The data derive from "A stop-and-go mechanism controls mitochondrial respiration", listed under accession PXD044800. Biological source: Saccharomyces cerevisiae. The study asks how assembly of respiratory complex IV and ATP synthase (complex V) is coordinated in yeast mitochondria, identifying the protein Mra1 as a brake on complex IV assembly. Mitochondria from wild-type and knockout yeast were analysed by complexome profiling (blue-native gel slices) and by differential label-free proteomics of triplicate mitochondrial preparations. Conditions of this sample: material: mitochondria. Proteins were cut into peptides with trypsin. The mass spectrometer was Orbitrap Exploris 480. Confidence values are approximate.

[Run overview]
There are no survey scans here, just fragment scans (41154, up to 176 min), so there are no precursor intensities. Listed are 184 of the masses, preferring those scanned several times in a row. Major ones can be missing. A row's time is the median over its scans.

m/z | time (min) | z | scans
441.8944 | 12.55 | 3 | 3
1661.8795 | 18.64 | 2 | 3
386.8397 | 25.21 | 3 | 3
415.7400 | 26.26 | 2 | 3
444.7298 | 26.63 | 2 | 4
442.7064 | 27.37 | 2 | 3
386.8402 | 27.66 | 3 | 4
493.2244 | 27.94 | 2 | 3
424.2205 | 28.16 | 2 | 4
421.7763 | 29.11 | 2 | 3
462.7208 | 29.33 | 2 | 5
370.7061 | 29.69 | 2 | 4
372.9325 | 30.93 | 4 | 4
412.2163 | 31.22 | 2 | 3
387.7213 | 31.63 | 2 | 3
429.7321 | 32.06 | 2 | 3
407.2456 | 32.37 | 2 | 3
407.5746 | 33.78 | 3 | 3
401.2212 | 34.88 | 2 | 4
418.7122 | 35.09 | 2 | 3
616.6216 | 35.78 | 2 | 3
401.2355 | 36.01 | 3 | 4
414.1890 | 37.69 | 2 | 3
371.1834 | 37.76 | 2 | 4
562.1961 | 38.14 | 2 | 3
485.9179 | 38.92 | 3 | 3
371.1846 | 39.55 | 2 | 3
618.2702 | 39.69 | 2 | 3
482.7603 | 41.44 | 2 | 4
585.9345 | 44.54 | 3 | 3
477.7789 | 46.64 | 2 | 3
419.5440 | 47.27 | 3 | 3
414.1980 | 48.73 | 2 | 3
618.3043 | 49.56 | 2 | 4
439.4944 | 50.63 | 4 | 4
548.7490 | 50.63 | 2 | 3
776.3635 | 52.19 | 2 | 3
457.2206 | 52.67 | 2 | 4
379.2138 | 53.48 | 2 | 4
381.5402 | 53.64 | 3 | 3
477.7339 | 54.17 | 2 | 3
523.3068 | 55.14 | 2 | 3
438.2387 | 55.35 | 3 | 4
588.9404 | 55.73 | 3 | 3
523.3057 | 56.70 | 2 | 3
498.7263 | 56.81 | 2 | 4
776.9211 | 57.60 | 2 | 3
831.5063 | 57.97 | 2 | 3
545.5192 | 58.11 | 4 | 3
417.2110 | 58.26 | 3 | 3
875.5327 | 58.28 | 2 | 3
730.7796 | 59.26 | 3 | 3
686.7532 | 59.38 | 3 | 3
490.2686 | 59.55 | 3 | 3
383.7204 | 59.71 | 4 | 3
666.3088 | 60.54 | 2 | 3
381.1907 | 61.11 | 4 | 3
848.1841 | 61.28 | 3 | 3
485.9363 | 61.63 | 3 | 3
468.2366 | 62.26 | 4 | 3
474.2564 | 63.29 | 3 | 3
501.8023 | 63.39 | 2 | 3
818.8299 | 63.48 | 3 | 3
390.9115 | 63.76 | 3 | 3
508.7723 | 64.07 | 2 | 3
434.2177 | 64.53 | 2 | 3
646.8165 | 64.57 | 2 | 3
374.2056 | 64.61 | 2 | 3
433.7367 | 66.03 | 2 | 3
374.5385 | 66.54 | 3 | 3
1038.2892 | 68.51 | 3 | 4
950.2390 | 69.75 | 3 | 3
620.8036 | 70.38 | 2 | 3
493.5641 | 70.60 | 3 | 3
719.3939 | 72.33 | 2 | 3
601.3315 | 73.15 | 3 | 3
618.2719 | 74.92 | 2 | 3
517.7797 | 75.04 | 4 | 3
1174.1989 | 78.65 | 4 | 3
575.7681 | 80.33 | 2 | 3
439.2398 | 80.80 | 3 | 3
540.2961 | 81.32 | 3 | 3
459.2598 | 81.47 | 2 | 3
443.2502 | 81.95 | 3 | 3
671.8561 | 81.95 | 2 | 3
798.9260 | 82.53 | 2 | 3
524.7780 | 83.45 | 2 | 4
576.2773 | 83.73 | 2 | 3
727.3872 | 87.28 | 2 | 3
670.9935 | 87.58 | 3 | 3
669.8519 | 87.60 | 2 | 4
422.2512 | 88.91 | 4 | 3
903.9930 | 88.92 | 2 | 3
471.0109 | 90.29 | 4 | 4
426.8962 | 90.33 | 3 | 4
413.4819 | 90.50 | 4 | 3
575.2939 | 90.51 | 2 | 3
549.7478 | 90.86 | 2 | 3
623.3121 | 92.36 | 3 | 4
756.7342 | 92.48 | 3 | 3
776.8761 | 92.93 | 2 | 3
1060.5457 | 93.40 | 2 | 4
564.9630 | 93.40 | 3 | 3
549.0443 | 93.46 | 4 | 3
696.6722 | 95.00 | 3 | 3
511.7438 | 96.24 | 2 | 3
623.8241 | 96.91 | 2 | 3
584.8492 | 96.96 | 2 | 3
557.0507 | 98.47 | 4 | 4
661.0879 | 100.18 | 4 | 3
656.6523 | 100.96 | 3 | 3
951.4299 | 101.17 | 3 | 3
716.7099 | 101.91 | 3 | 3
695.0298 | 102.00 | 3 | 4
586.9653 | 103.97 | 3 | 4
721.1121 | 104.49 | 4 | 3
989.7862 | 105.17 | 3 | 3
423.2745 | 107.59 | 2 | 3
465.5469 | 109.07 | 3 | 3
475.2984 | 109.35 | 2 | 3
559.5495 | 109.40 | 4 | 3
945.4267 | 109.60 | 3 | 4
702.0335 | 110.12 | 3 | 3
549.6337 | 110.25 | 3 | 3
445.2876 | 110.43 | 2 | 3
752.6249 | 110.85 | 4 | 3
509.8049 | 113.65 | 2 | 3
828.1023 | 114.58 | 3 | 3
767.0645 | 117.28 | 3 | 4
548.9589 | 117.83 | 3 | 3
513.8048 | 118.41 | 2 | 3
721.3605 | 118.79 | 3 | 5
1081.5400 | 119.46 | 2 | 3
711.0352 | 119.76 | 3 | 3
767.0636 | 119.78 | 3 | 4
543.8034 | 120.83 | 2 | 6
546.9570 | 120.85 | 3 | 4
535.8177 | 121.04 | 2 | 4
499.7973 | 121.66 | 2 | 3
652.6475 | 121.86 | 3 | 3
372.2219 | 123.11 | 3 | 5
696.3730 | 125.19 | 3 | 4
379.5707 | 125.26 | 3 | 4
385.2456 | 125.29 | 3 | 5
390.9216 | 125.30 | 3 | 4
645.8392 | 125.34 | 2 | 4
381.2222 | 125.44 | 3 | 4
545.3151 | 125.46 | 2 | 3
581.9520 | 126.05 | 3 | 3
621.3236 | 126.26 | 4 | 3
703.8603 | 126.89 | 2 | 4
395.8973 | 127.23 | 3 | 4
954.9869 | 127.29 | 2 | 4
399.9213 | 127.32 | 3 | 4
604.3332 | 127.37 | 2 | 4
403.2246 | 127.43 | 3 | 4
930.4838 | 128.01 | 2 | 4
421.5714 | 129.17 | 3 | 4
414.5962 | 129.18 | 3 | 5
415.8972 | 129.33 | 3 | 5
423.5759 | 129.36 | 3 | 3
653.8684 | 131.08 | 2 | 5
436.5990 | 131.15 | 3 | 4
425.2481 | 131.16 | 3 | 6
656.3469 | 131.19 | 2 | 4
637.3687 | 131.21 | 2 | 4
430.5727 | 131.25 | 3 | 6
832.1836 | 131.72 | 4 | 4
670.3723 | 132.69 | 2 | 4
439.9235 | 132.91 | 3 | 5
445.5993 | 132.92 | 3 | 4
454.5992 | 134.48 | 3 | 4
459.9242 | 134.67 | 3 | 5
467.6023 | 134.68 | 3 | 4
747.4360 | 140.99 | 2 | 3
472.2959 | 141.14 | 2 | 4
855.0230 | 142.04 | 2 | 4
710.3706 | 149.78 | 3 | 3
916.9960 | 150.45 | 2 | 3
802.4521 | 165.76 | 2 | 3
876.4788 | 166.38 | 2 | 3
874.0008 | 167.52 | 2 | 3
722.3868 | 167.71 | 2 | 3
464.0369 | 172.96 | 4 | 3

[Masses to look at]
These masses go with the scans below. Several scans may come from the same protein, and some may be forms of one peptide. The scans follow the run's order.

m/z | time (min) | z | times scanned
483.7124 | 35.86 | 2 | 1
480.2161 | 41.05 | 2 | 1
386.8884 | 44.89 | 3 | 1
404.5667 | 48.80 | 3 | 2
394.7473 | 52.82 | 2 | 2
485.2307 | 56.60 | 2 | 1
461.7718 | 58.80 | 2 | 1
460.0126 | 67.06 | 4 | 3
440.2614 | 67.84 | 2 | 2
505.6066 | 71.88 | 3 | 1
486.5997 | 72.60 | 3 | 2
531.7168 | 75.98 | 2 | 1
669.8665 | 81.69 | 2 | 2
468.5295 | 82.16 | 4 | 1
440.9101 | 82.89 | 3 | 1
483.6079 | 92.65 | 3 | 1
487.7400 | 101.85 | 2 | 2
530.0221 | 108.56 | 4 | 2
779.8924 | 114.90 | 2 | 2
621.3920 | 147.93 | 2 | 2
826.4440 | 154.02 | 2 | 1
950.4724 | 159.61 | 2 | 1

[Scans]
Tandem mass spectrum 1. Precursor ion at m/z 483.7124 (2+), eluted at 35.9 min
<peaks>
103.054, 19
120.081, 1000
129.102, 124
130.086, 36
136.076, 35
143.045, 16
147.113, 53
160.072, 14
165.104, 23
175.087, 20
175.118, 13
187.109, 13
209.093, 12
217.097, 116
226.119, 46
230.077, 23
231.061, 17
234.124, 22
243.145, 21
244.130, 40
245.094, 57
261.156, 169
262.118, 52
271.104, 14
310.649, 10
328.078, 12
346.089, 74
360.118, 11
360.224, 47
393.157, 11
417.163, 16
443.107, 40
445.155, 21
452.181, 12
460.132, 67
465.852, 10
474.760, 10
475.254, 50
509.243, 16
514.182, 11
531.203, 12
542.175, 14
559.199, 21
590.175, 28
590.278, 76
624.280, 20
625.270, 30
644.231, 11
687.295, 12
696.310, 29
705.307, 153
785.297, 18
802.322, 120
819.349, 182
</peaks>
ID: FNDDDVNK
Conf.: confident
Protein: Mitochondrial translation factor ATP22 (ATP22, P50273)
Assignments:
  147.113 y1
  261.156 y2
  360.224 y3
  475.254 y4
  590.278 y5
  705.307 y6
  819.349 y7
  262.118 b2
  129.102 y1-H2O
  130.086 y1-NH3
  243.145 y2-H2O
  244.130 y2-NH3
  687.295 y6-H2O
  802.322 y7-NH3
  245.094 b2-NH3
  360.118 b3-NH3
  590.175 b5-NH3
  234.124 a2
  230.077 internal-ND
  231.061 internal-DD
  346.089 internal-DDD
  445.155 internal-DDDV
  460.132 internal-NDDD
  120.081 imm F

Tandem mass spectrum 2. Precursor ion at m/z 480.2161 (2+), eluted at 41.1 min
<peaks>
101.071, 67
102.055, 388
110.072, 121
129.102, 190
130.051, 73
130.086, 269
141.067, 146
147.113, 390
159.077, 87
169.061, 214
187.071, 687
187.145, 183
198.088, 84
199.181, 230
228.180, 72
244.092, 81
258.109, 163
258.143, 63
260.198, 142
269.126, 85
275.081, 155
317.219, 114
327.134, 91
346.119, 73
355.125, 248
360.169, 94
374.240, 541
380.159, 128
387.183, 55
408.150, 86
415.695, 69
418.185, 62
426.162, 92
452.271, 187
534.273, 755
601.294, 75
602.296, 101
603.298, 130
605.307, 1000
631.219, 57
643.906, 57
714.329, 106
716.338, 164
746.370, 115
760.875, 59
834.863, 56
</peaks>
ID: (pyro)-QGGEAC(cam)GGIK
Conf.: confident
Protein: Holocytochrome-c1 synthase (CYT2, Q00873)
Assignments:
  147.113 y1
  260.198 y2
  317.219 y3
  374.240 y4
  534.273 y5
  605.307 y6
  169.061 b2
  355.125 b4
  426.162 b5
  129.102 y1-H2O
  130.086 y1-NH3
  716.338 y7-H2O
  387.183 y8-H2O++
  415.695 y9-H2O++
  408.150 b5-H2O
  141.067 a2
  198.088 a3
  159.077 internal-GE-CO
  187.071 internal-GE
  244.092 internal-GGE
  258.109 internal-GEA
  275.081 internal-C(cam)GG
  346.119 internal-AC(cam)GG
  101.071 imm Q
  102.055 imm E

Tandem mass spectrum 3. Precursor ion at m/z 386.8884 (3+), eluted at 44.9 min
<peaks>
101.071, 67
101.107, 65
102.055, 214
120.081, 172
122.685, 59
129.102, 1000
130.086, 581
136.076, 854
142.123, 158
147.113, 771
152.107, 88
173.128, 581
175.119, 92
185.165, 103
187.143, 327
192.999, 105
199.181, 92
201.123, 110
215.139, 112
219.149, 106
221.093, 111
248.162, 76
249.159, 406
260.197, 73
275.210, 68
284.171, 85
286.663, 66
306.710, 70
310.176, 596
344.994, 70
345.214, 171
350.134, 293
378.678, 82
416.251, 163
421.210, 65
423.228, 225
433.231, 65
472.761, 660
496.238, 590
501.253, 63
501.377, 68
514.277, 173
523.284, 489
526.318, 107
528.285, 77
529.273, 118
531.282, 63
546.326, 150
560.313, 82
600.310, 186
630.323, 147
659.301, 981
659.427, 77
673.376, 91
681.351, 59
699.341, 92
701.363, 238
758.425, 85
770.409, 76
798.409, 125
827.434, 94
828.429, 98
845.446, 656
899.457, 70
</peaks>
ID: LTVSARDAPTK
Conf.: confident
Protein: Cytochrome b-c1 complex subunit 2, mitochondrial (QCR2, P07257)
Assignments:
  147.113 y1
  248.162 y2
  345.214 y3
  416.251 y4
  531.282 y5
  758.425 y7
  845.446 y8
  423.228 y8++
  472.761 y9++
  523.284 y10++
  215.139 b2
  129.102 y1-H2O
  130.086 y1-NH3
  827.434 y8-H2O
  828.429 y8-NH3
  514.277 y10-H2O++
  187.143 a2
  101.107 imm K

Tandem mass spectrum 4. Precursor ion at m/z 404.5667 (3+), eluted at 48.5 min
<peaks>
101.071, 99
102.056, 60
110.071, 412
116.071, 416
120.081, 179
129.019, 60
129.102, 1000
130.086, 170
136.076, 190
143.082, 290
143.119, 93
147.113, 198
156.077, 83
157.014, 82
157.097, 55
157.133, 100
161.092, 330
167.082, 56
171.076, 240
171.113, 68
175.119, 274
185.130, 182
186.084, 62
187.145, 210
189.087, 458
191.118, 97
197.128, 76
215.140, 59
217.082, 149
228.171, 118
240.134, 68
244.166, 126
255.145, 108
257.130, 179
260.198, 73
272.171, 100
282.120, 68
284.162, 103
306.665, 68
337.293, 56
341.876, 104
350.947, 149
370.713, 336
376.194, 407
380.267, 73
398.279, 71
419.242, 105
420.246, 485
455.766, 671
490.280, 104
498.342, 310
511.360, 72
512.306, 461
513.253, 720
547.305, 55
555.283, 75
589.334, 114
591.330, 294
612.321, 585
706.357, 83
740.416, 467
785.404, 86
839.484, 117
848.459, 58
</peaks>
ID: STLAVKVHGGSR
Conf.: confident
Protein: Cytochrome b-c1 complex subunit 2, mitochondrial (QCR2, P07257)
Assignments:
  175.119 y1
  376.194 y4
  513.253 y5
  257.130 y5++
  612.321 y6
  306.665 y6++
  740.416 y7
  370.713 y7++
  839.484 y8
  420.246 y8++
  455.766 y9++
  512.306 y10++
  341.876 y10+++
  189.087 b2
  171.076 b2-H2O
  284.162 b3-H2O
  161.092 a2
  143.119 internal-AV-CO
  157.133 internal-LA-CO
  171.113 internal-AV
  185.130 internal-LA
  187.145 internal-TL-CO
  197.128 internal-TL-H2O
  215.140 internal-TL
  228.171 internal-VK
  398.279 internal-AVKV
  110.071 imm H

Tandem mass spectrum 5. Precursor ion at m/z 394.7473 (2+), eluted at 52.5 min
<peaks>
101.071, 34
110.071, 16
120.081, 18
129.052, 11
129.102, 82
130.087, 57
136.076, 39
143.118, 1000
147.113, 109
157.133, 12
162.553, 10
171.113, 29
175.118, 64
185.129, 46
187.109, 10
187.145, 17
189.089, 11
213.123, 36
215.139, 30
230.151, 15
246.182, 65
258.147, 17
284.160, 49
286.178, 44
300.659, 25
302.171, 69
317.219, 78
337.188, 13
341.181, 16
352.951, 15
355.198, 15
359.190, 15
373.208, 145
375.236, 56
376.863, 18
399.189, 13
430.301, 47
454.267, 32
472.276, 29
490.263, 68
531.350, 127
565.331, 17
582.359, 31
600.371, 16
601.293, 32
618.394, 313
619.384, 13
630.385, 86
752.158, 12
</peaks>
ID: (cam)-ISTLAVK
Conf.: fairly confident
Protein: Cytochrome b-c1 complex subunit 2, mitochondrial (QCR2, P07257)
Assignments:
  147.113 y1
  246.182 y2
  317.219 y3
  430.301 y4
  531.350 y5
  171.113 b1
  258.147 b2
  359.190 b3
  472.276 b4
  129.102 y1-H2O
  130.087 y1-NH3
  600.371 y6-H2O
  341.181 b3-H2O
  454.267 b4-H2O
  143.118 a1
  230.151 a2
  157.133 internal-LA-CO
  185.129 internal-LA
  187.145 internal-TL-CO
  189.089 internal-ST
  215.139 internal-TL
  284.160 internal-STL-H2O
  286.178 internal-TLA
  302.171 internal-STL
  373.208 internal-STLA

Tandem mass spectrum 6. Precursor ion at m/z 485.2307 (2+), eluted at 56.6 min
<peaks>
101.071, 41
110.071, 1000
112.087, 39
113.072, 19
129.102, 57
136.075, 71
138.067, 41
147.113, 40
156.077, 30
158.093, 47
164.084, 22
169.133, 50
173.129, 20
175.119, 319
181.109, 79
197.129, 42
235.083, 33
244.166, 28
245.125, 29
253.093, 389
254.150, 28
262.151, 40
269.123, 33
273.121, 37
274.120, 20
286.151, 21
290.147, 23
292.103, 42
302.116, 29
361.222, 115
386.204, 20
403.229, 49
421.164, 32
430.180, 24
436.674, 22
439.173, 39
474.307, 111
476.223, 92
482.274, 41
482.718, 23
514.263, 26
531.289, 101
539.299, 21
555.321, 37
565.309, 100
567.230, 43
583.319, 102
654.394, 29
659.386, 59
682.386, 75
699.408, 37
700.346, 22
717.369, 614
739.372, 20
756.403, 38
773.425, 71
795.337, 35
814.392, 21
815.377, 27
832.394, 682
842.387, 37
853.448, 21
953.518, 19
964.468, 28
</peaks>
ID: HDWQIDR
Conf.: confident
Protein: Holocytochrome-c1 synthase (CYT2, Q00873)
Assignments:
  175.119 y1
  290.147 y2
  403.229 y3
  531.289 y4
  717.369 y5
  832.394 y6
  253.093 b2
  439.173 b3
  567.230 b4
  795.337 b6
  158.093 y1-NH3
  273.121 y2-NH3
  386.204 y3-NH3
  514.263 y4-NH3
  700.346 y5-NH3
  814.392 y6-H2O
  235.083 b2-H2O
  421.164 b3-H2O
  476.223 p-H2O++
  274.120 internal-DW-CO
  302.116 internal-DW
  101.071 imm Q
  110.071 imm H
  112.087 imm R-NH3

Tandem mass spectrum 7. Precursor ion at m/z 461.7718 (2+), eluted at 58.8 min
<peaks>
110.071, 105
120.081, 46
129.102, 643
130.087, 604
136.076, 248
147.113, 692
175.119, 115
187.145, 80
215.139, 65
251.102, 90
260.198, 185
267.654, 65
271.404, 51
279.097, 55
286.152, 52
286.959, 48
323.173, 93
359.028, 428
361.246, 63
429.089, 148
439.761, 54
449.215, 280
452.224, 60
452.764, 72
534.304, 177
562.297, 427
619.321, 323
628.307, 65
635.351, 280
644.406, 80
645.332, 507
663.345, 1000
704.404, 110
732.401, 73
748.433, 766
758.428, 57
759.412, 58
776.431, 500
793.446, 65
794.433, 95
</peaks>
ID: REYITLK
Conf.: confident
Protein: Cytochrome b-c1 complex subunit 2, mitochondrial (QCR2, P07257)
Assignments:
  147.113 y1
  260.198 y2
  361.246 y3
  286.152 b2
  449.215 b3
  562.297 b4
  663.345 b5
  776.431 b6
  129.102 y1-H2O
  130.087 y1-NH3
  748.433 y6-H2O
  645.332 b5-H2O
  323.173 b5-H2O++
  758.428 b6-H2O
  759.412 b6-NH3
  534.304 a4
  635.351 a5
  452.764 p-H2O++
  187.145 internal-IT-CO
  215.139 internal-IT
  136.076 imm Y

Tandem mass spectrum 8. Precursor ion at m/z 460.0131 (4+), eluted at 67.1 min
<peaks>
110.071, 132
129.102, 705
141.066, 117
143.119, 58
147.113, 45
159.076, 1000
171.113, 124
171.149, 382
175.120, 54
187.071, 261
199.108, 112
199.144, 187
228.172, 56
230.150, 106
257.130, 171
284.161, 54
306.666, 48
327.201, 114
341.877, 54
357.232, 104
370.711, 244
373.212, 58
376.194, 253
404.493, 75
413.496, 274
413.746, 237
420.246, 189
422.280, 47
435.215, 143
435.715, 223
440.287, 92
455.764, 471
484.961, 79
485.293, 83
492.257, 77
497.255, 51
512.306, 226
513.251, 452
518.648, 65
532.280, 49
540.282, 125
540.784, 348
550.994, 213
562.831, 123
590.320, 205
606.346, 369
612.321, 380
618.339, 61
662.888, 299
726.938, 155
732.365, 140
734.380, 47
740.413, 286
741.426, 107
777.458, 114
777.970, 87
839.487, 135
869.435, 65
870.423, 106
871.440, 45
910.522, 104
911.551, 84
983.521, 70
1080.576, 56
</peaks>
Compared with scan 4, this peptide measures about 625.35 Da heavier. The peaks in common include scan 4's y6++, y7, y7++, y8, y8++, y9++, y10++ and y10+++.
ID: DAPTKISTLAVKVHGGSR
Conf.: confident
Protein: Cytochrome b-c1 complex subunit 2, mitochondrial (QCR2, P07257)
Assignments:
  175.120 y1
  376.194 y4
  513.251 y5
  257.130 y5++
  612.321 y6
  306.666 y6++
  740.413 y7
  370.711 y7++
  839.487 y8
  420.246 y8++
  910.522 y9
  455.764 y9++
  512.306 y10++
  341.877 y10+++
  562.831 y11++
  606.346 y12++
  726.938 y14++
  484.961 y14+++
  777.458 y15++
  518.648 y15+++
  550.994 y16+++
  413.496 y16++++
  187.071 b2
  662.888 b13++
  159.076 a2
  143.119 internal-AV-CO
  171.113 internal-AV
  199.108 internal-PT
  228.172 internal-VK
  230.150 internal-TK
  327.201 internal-PTK
  440.287 internal-PTKI
  110.071 imm H
  413.746 y16++++ M+1
  485.293 y14+++ M+1

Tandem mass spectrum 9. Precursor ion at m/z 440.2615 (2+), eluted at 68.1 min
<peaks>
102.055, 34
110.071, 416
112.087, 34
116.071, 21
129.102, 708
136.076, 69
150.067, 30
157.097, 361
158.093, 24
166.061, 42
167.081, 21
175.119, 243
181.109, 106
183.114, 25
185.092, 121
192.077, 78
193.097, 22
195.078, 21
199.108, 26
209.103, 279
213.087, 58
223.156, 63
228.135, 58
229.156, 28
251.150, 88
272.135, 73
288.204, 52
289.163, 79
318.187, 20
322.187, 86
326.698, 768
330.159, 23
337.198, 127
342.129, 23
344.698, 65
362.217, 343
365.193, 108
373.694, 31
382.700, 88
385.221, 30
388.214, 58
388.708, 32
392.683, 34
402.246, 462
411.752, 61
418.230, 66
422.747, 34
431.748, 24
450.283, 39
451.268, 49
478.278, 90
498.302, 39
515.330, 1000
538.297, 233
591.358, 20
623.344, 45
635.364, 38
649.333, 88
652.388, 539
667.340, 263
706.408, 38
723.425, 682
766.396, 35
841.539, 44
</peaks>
ID: GVAHLLNR
Conf.: confident
Protein: Cytochrome b-c1 complex subunit 2, mitochondrial (QCR2, P07257)
Assignments:
  175.119 y1
  289.163 y2
  402.246 y3
  515.330 y4
  652.388 y5
  326.698 y5++
  723.425 y6
  362.217 y6++
  411.752 y7++
  157.097 b2
  228.135 b3
  365.193 b4
  478.278 b5
  591.358 b6
  158.093 y1-NH3
  272.135 y2-NH3
  385.221 y3-NH3
  498.302 y4-NH3
  635.364 y5-NH3
  318.187 y5-NH3++
  129.102 a2
  337.198 a4
  450.283 a5
  431.748 p-NH3++
  181.109 internal-AH-CO
  209.103 internal-AH
  223.156 internal-HL-CO
  251.150 internal-HL
  322.187 internal-AHL
  110.071 imm H
  112.087 imm R-NH3

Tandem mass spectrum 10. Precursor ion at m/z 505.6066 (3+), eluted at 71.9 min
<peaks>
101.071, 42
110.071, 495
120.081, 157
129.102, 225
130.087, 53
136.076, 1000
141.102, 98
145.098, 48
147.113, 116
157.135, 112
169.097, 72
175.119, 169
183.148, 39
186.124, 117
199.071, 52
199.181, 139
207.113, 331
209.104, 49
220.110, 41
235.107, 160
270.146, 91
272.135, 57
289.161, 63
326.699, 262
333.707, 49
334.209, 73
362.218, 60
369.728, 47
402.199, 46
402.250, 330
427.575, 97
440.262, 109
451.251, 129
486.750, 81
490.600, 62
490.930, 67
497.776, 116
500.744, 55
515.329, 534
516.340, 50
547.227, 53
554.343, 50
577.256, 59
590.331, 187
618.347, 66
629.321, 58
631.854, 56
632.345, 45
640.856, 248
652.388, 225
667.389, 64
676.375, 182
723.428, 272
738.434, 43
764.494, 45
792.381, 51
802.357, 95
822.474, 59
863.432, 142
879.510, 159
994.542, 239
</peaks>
Against scan 9, the neutral mass is about 635.29 Da heavier. Shared peaks include that scan's y1, y2, y3, y4, y5, y5++, y6 and y6++. Moved by the same mass: scan 9's b2 to 792.381 (b7 here), b3 to 863.432 (b8 here).
ID: YATK(cam)DGVAHLLNR
Conf.: fairly confident
Protein: Cytochrome b-c1 complex subunit 2, mitochondrial (QCR2, P07257)
Assignments:
  175.119 y1
  289.161 y2
  402.250 y3
  515.329 y4
  652.388 y5
  326.699 y5++
  723.428 y6
  362.218 y6++
  879.510 y8
  440.262 y8++
  994.542 y9
  497.776 y9++
  590.331 y10++
  640.856 y11++
  427.575 y11+++
  676.375 y12++
  451.251 y12+++
  235.107 b2
  792.381 b7
  863.432 b8
  500.744 b9++
  272.135 y2-NH3
  631.854 y11-H2O++
  632.345 y11-NH3++
  207.113 a2
  209.104 internal-AH
  402.199 internal-TK(cam)D
  110.071 imm H
  136.076 imm Y

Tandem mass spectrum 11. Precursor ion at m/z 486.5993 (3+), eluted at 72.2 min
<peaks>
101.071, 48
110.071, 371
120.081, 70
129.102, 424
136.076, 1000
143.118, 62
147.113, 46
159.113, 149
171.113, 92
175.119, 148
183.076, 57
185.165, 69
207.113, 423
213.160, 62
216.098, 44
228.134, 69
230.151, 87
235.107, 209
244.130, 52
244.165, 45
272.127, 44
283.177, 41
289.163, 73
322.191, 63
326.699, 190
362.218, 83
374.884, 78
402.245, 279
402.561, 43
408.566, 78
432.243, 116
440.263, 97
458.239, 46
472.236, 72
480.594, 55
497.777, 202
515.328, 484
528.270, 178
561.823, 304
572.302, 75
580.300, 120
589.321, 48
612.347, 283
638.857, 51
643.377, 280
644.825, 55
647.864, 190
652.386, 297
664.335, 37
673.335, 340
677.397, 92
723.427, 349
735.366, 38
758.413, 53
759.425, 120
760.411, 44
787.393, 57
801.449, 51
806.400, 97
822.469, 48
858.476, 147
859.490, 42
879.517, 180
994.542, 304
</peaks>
Compared with scan 10, the neutral mass is about 57.02 Da lighter. Shared peaks include scan 10's y5, y5++, y6, y6++, y8, y8++, y9 and y9++. Shifted by that mass, divided by the ion's charge: scan 10's b7 to 735.366, b8 to 806.400, b9++ to 472.236, y10++ to 561.823, y11++ to 612.347.
ID: YATKDGVAHLLNR
Conf.: confident
Protein: Cytochrome b-c1 complex subunit 2, mitochondrial (QCR2, P07257)
Assignments:
  175.119 y1
  289.163 y2
  402.245 y3
  515.328 y4
  652.386 y5
  326.699 y5++
  723.427 y6
  362.218 y6++
  879.517 y8
  440.263 y8++
  994.542 y9
  497.777 y9++
  561.823 y10++
  374.884 y10+++
  612.347 y11++
  408.566 y11+++
  647.864 y12++
  432.243 y12+++
  235.107 b2
  735.366 b7
  806.400 b8
  472.236 b9++
  638.857 y12-H2O++
  207.113 a2
  480.594 p-H2O+++
  143.118 internal-VA-CO
  171.113 internal-VA
  228.134 internal-LN
  230.151 internal-TK
  244.130 internal-KD
  110.071 imm H
  136.076 imm Y

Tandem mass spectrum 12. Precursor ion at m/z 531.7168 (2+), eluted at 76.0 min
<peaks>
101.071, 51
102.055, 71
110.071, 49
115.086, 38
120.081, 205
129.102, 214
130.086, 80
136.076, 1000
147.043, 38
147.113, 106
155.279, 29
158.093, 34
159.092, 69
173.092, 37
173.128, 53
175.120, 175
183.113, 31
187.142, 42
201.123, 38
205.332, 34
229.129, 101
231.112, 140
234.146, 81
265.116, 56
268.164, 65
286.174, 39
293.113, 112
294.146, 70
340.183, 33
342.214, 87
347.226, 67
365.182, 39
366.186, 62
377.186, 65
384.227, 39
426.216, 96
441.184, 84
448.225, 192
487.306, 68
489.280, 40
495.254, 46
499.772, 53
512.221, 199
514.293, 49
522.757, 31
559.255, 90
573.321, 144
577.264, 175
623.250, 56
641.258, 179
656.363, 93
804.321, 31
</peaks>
ID: (pyro)-QFYEAM(ox)M(ox)K
Conf.: confident
Protein: Holocytochrome-c1 synthase (CYT2, Q00873)
Assignments:
  147.113 y1
  294.146 y2
  441.184 y3
  512.221 y4
  641.258 y5
  804.321 y6
  129.102 y1-H2O
  130.086 y1-NH3
  377.186 y3-CH4SO
  577.264 y5-CH4SO
  623.250 y5-H2O
  231.112 a2
  265.116 internal-YE-CO
  293.113 internal-YE
  101.071 imm Q
  102.055 imm E
  120.081 imm F
  136.076 imm Y

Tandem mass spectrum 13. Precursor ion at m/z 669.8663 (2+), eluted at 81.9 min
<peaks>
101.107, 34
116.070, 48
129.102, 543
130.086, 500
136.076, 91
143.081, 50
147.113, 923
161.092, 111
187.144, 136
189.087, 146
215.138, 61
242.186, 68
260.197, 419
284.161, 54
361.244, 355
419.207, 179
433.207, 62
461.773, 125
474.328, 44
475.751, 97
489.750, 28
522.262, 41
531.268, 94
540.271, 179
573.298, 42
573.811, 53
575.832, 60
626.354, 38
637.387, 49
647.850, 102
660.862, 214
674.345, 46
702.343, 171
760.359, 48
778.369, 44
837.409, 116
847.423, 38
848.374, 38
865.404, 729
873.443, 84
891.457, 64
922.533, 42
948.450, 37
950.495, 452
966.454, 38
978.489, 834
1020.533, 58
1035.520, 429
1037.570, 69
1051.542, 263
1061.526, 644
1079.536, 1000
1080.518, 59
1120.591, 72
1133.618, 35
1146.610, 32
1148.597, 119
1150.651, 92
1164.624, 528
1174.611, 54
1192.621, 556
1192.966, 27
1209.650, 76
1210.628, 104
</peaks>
Compared with scan 7, this peptide measures about 416.19 Da heavier. Shared peaks include that scan's y1, y2 and y3. Moved by the same mass: scan 7's b2 to 702.343 (b6 here), b3 to 865.404 (b7 here), b4 to 978.489 (b8 here), b5 to 1079.536 (b9 here), b6 to 1192.621 (b10 here).
ID: STLDREYITLK
Conf.: confident
Protein: Cytochrome b-c1 complex subunit 2, mitochondrial (QCR2, P07257)
Assignments:
  147.113 y1
  260.197 y2
  361.244 y3
  474.328 y4
  637.387 y5
  922.533 y7
  461.773 y7++
  1037.570 y8
  1150.651 y9
  575.832 y9++
  626.354 y10++
  189.087 b2
  573.298 b5
  702.343 b6
  865.404 b7
  433.207 b7++
  978.489 b8
  489.750 b8++
  1079.536 b9
  540.271 b9++
  1192.621 b10
  129.102 y1-H2O
  130.086 y1-NH3
  242.186 y2-H2O
  1020.533 y8-NH3
  1133.618 y9-NH3
  284.161 b3-H2O
  848.374 b7-NH3
  1061.526 b9-H2O
  531.268 b9-H2O++
  1174.611 b10-H2O
  161.092 a2
  674.345 a6
  837.409 a7
  950.495 a8
  1051.542 a9
  1164.624 a10
  660.862 p-H2O++
  187.144 internal-TL-CO
  215.138 internal-TL
  101.107 imm K
  136.076 imm Y

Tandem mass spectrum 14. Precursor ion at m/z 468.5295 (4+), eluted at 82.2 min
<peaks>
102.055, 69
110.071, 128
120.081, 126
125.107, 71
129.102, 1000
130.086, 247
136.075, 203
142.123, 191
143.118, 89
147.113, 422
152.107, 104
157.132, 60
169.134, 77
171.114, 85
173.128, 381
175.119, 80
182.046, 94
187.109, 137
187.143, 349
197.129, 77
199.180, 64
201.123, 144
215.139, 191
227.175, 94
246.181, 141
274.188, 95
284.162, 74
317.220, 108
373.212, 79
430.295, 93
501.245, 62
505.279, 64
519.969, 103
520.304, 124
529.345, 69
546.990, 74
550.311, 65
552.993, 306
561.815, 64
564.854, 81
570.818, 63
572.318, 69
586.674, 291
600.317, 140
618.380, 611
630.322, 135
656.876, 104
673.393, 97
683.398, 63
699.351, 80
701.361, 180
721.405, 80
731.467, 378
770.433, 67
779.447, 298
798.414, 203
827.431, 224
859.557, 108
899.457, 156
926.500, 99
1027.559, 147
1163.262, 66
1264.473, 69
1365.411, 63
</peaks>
Compared with scan 3, this peptide measures about 712.45 Da heavier. Recurring here: that scan's b2 and y1. Shifted by that mass, divided by the ion's charge: that scan's y8++ to 779.447 (y15++ here).
ID: LTVSARDAPTKISTLAVK
Conf.: confident
Protein: Cytochrome b-c1 complex subunit 2, mitochondrial (QCR2, P07257)
Assignments:
  147.113 y1
  246.181 y2
  317.220 y3
  430.295 y4
  618.380 y6
  731.467 y7
  859.557 y8
  564.854 y11++
  779.447 y15++
  519.969 y15+++
  552.993 y16+++
  586.674 y17+++
  215.139 b2
  570.818 b11++
  721.405 b14++
  129.102 y1-H2O
  130.086 y1-NH3
  770.433 y15-H2O++
  197.129 b2-H2O
  561.815 b11-H2O++
  187.143 a2
  143.118 internal-AV-CO
  171.114 internal-AV
  173.128 internal-TV-CO
  187.109 internal-VS
  201.123 internal-TV
  520.304 y15+++ M+1

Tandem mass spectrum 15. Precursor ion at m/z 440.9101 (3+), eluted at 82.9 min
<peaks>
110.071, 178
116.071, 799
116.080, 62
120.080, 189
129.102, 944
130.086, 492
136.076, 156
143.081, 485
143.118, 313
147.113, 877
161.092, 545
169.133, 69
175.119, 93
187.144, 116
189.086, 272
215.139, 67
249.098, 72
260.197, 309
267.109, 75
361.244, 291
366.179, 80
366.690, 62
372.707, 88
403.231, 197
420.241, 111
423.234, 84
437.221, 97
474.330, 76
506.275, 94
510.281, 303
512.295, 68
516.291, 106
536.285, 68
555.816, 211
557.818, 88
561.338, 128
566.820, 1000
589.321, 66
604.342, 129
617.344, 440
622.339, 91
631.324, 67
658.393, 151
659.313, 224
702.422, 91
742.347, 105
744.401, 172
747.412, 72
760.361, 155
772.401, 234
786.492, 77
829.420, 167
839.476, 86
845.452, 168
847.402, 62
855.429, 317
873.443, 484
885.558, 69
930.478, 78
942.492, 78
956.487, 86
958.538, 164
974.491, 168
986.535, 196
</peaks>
Relative to scan 13, this peptide measures about 18.01 Da lighter. Shared peaks include that scan's b2, y1, y2, y3 and y4. Shifted by that mass, divided by the ion's charge: scan 13's b7 to 847.402, y9++ to 566.820, y10++ to 617.344.
ID: STLD(-h2o)REYITLK
Conf.: tentative
Close rivals: STLDRE(-h2o)YITLK [doubtful]
The site of the modification is ambiguous.
Protein: Cytochrome b-c1 complex subunit 2, mitochondrial (QCR2, P07257)
Assignments (first sequence):
  147.113 y1
  260.197 y2
  361.244 y3
  474.330 y4
  510.281 y8++
  566.820 y9++
  617.344 y10++
  189.086 b2
  847.402 b7
  129.102 y1-H2O
  130.086 y1-NH3
  557.818 y9-H2O++
  161.092 a2
  136.076 imm Y

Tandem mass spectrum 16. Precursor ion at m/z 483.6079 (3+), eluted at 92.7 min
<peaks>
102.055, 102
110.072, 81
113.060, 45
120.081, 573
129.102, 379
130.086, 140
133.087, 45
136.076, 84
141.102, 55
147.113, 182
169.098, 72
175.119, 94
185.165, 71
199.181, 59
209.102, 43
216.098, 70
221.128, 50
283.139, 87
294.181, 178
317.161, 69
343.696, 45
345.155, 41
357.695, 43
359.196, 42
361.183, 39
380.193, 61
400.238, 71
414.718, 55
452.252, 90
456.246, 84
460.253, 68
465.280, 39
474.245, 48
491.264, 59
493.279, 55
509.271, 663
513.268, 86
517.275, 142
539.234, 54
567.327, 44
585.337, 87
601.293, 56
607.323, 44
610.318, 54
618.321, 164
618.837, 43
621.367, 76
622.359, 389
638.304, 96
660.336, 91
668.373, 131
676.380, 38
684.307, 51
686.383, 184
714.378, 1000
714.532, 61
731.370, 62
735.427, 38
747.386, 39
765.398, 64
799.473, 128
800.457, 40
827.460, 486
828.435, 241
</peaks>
ID: LVRESELLGGTFK
Conf.: confident
Protein: Cytochrome b-c1 complex subunit 2, mitochondrial (QCR2, P07257)
Assignments:
  147.113 y1
  294.181 y2
  452.252 y4
  509.271 y5
  622.359 y6
  735.427 y7
  618.837 y11++
  668.373 y12++
  585.337 b5
  714.378 b6
  357.695 b6++
  827.460 b7
  129.102 y1-H2O
  130.086 y1-NH3
  491.264 y5-H2O
  610.318 y11-NH3++
  567.327 b5-H2O
  185.165 a2
  686.383 a6
  799.473 a7
  216.098 internal-GGT
  102.055 imm E
  120.081 imm F

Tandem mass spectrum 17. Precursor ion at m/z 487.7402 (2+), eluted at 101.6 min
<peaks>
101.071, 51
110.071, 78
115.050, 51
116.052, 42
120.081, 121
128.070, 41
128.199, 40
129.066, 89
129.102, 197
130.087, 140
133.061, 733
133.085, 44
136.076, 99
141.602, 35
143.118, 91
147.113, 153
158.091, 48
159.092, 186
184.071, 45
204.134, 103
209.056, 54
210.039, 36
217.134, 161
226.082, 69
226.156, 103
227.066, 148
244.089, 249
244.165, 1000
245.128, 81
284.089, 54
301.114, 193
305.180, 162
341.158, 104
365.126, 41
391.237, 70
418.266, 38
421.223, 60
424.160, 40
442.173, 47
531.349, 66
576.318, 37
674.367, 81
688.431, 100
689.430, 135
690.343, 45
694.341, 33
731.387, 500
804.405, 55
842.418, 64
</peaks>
ID: DQGWPFPK
Conf.: confident
Protein: Mitochondrial translation factor ATP22 (ATP22, P50273)
Assignments:
  147.113 y1
  244.165 y2
  391.237 y3
  674.367 y5
  731.387 y6
  244.089 b2
  301.114 b3
  129.102 y1-H2O
  130.087 y1-NH3
  226.156 y2-H2O
  842.418 y7-NH3
  226.082 b2-H2O
  227.066 b2-NH3
  284.089 b3-NH3
  217.134 internal-PF-CO
  245.128 internal-PF
  101.071 imm Q
  120.081 imm F
  159.092 imm W

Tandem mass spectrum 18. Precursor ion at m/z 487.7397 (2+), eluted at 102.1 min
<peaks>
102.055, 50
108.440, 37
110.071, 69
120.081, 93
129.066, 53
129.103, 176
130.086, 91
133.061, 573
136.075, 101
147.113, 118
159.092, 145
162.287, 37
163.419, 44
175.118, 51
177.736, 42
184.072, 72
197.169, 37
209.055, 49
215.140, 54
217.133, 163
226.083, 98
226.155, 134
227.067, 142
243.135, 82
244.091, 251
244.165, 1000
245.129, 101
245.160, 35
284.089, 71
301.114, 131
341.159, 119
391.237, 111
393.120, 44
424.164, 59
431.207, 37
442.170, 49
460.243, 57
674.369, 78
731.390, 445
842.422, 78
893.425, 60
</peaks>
Same precursor as scan 17. The peaks in common include scan 17's b2, b3, y1, y2, y3, y5 and y6.
ID: DQGWPFPK
Conf.: confident
Protein: Mitochondrial translation factor ATP22 (ATP22, P50273)
Assignments:
  147.113 y1
  244.165 y2
  391.237 y3
  674.369 y5
  731.390 y6
  244.091 b2
  301.114 b3
  129.103 y1-H2O
  130.086 y1-NH3
  226.155 y2-H2O
  842.422 y7-NH3
  226.083 b2-H2O
  227.067 b2-NH3
  284.089 b3-NH3
  217.133 internal-PF-CO
  245.129 internal-PF
  341.159 internal-GWP
  431.207 internal-WPF
  120.081 imm F
  159.092 imm W

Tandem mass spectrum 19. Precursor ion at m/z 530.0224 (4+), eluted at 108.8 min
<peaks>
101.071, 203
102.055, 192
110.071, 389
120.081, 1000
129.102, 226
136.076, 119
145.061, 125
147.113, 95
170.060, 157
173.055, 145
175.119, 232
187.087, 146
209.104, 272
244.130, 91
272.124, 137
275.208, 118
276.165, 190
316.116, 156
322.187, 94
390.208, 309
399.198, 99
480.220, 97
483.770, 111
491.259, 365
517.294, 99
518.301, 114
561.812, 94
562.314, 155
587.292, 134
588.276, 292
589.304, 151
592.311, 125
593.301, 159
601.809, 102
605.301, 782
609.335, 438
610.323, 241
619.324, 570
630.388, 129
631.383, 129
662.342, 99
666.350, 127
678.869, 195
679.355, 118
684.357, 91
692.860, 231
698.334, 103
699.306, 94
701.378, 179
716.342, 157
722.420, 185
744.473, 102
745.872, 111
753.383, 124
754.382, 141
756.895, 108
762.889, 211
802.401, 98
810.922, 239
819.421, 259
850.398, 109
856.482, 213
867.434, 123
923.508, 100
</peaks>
ID: DGVAHLLNRFNFQNTNTR
Conf.: confident
Protein: Cytochrome b-c1 complex subunit 2, mitochondrial (QCR2, P07257)
Assignments:
  175.119 y1
  276.165 y2
  390.208 y3
  491.259 y4
  605.301 y5
  762.889 y12++
  819.421 y13++
  592.311 y14+++
  173.055 b2
  272.124 b3
  480.220 b5
  593.301 b6
  562.314 b10++
  619.324 b11++
  692.860 b12++
  756.895 b13++
  587.292 y5-H2O
  588.276 y5-NH3
  716.342 y6-NH3
  754.382 y12-NH3++
  810.922 y13-NH3++
  610.323 b11-H2O++
  684.357 b12-NH3++
  145.061 a2
  244.130 a3
  209.104 internal-AH
  322.187 internal-AHL
  101.071 imm Q
  110.071 imm H
  120.081 imm F

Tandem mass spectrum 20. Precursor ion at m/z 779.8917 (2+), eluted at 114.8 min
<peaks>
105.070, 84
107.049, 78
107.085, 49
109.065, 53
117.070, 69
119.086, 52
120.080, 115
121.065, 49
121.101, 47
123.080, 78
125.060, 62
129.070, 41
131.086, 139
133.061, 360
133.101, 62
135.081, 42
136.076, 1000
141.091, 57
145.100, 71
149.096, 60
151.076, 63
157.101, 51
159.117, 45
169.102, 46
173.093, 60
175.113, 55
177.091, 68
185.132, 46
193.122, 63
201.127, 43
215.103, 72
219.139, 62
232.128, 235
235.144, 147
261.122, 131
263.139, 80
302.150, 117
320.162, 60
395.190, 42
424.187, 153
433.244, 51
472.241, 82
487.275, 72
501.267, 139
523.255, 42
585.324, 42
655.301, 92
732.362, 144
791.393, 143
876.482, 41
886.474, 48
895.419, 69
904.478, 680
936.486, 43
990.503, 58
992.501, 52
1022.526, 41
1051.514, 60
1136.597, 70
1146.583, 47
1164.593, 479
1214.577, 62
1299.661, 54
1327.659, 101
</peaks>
ID: ATFLKDDLPYYVN
Conf.: confident
Protein: Cytochrome b-c1 complex subunit 2, mitochondrial (QCR2, P07257)
Assignments:
  133.061 y1
  232.128 y2
  395.190 y3
  655.301 y5
  173.093 b2
  320.162 b3
  433.244 b4
  791.393 b7
  904.478 b8
  501.267 b9++
  1164.593 b10
  1327.659 b11
  215.103 y2-NH3
  302.150 b3-H2O
  886.474 b8-H2O
  1146.583 b10-H2O
  876.482 a8
  1136.597 a10
  1299.661 a11
  235.144 internal-YV-CO
  261.122 internal-PY
  263.139 internal-YV
  424.187 internal-PYY
  472.241 internal-LKDD
  523.255 internal-PYYV
  120.080 imm F
  136.076 imm Y

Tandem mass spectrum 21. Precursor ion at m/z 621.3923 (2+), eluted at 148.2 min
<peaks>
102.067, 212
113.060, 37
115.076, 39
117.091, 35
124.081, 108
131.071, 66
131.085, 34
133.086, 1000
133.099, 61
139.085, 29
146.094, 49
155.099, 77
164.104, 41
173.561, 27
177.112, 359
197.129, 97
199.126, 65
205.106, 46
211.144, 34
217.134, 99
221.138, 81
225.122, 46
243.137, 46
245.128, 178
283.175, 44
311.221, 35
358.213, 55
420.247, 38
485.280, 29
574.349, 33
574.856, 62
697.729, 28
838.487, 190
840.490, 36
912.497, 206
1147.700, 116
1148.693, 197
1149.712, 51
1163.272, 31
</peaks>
ID: unknown

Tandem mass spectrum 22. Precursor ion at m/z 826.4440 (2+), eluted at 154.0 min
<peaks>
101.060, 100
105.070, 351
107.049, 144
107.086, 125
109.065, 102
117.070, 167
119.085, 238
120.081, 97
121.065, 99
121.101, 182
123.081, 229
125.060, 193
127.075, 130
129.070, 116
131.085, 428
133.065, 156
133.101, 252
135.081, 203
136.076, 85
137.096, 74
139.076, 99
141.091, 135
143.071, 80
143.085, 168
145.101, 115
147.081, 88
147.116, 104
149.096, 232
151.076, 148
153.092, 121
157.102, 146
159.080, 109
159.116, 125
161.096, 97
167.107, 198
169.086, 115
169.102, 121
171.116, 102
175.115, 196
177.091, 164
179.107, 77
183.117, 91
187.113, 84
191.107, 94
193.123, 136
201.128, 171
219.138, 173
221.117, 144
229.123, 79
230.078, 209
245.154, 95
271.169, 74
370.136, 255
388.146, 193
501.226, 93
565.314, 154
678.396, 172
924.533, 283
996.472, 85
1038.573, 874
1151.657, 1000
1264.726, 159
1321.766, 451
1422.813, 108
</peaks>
ID: NDTGILNVFLNYIR
Conf.: confident
Protein: Mitochondrial translation factor ATP22 (ATP22, P50273)
Assignments:
  565.314 y4
  678.396 y5
  924.533 y7
  1038.573 y8
  1151.657 y9
  1321.766 y11
  1422.813 y12
  230.078 b2
  388.146 b4
  501.226 b5
  370.136 b4-H2O
  120.081 imm F
  136.076 imm Y

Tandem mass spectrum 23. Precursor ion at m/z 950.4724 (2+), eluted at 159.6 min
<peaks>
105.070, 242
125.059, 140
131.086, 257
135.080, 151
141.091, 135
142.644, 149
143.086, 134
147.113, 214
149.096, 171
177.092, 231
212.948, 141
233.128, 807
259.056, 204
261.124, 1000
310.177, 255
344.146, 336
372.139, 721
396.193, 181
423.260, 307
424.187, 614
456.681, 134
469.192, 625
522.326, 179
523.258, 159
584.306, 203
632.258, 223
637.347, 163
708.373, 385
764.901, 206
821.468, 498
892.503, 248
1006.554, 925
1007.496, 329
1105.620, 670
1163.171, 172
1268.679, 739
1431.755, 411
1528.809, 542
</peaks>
ID: (fo)-DDLPYYVNALADVLYK
Conf.: fairly confident
Protein: Cytochrome b-c1 complex subunit 2, mitochondrial (QCR2, P07257)
Assignments:
  147.113 y1
  310.177 y2
  423.260 y3
  522.326 y4
  637.347 y5
  821.468 y7
  892.503 y8
  1006.554 y9
  1105.620 y10
  1268.679 y11
  1431.755 y12
  1528.809 y13
  764.901 y13++
  259.056 b2
  372.139 b3
  469.192 b4
  632.258 b5
  344.146 a3
  233.128 internal-PY-CO
  261.124 internal-PY
  424.187 internal-PYY

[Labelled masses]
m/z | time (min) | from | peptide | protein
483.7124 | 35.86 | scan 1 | FNDDDVNK | ATP22
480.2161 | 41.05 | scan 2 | (pyro)-QGGEAC(cam)GGIK | CYT2
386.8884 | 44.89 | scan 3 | LTVSARDAPTK | QCR2
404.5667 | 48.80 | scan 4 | STLAVKVHGGSR | QCR2
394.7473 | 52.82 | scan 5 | (cam)-ISTLAVK | QCR2
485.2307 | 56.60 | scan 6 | HDWQIDR | CYT2
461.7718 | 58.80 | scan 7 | REYITLK | QCR2
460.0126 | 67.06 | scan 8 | DAPTKISTLAVKVHGGSR | QCR2
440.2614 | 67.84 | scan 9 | GVAHLLNR | QCR2
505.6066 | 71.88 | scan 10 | YATK(cam)DGVAHLLNR | QCR2
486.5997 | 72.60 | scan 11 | YATKDGVAHLLNR | QCR2
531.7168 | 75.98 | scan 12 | (pyro)-QFYEAM(ox)M(ox)K | CYT2
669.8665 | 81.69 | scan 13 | STLDREYITLK | QCR2
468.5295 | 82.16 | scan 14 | LTVSARDAPTKISTLAVK | QCR2
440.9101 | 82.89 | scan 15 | STLD(-h2o)REYITLK (site uncertain) | QCR2
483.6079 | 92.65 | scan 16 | LVRESELLGGTFK | QCR2
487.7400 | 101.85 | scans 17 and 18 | DQGWPFPK | ATP22
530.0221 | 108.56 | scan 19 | DGVAHLLNRFNFQNTNTR | QCR2
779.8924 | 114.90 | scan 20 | ATFLKDDLPYYVN | QCR2
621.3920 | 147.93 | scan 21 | unlabelled | -
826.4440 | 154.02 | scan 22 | NDTGILNVFLNYIR | ATP22
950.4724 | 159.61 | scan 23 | (fo)-DDLPYYVNALADVLYK | QCR2

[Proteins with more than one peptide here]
- Scans 1, 17, 18 and 22: 3 peptides of Mitochondrial translation factor ATP22 (ATP22, P50273). These scans cover residues 496-509, 618-625 and 664-671 of its 684 residues.
- Scans 2, 6 and 12: 3 peptides of Holocytochrome-c1 synthase (CYT2, Q00873). These scans cover residues 85-92, 127-136 and 167-173 of its 224 residues.
- Scans 3, 4, 5, 7, 8, 9, 10, 11, 13, 14, 15, 16, 19, 20 and 23: 13 peptides of Cytochrome b-c1 complex subunit 2, mitochondrial (QCR2, P07257). These scans cover residues 17-62 and 67-111 of its 368 residues.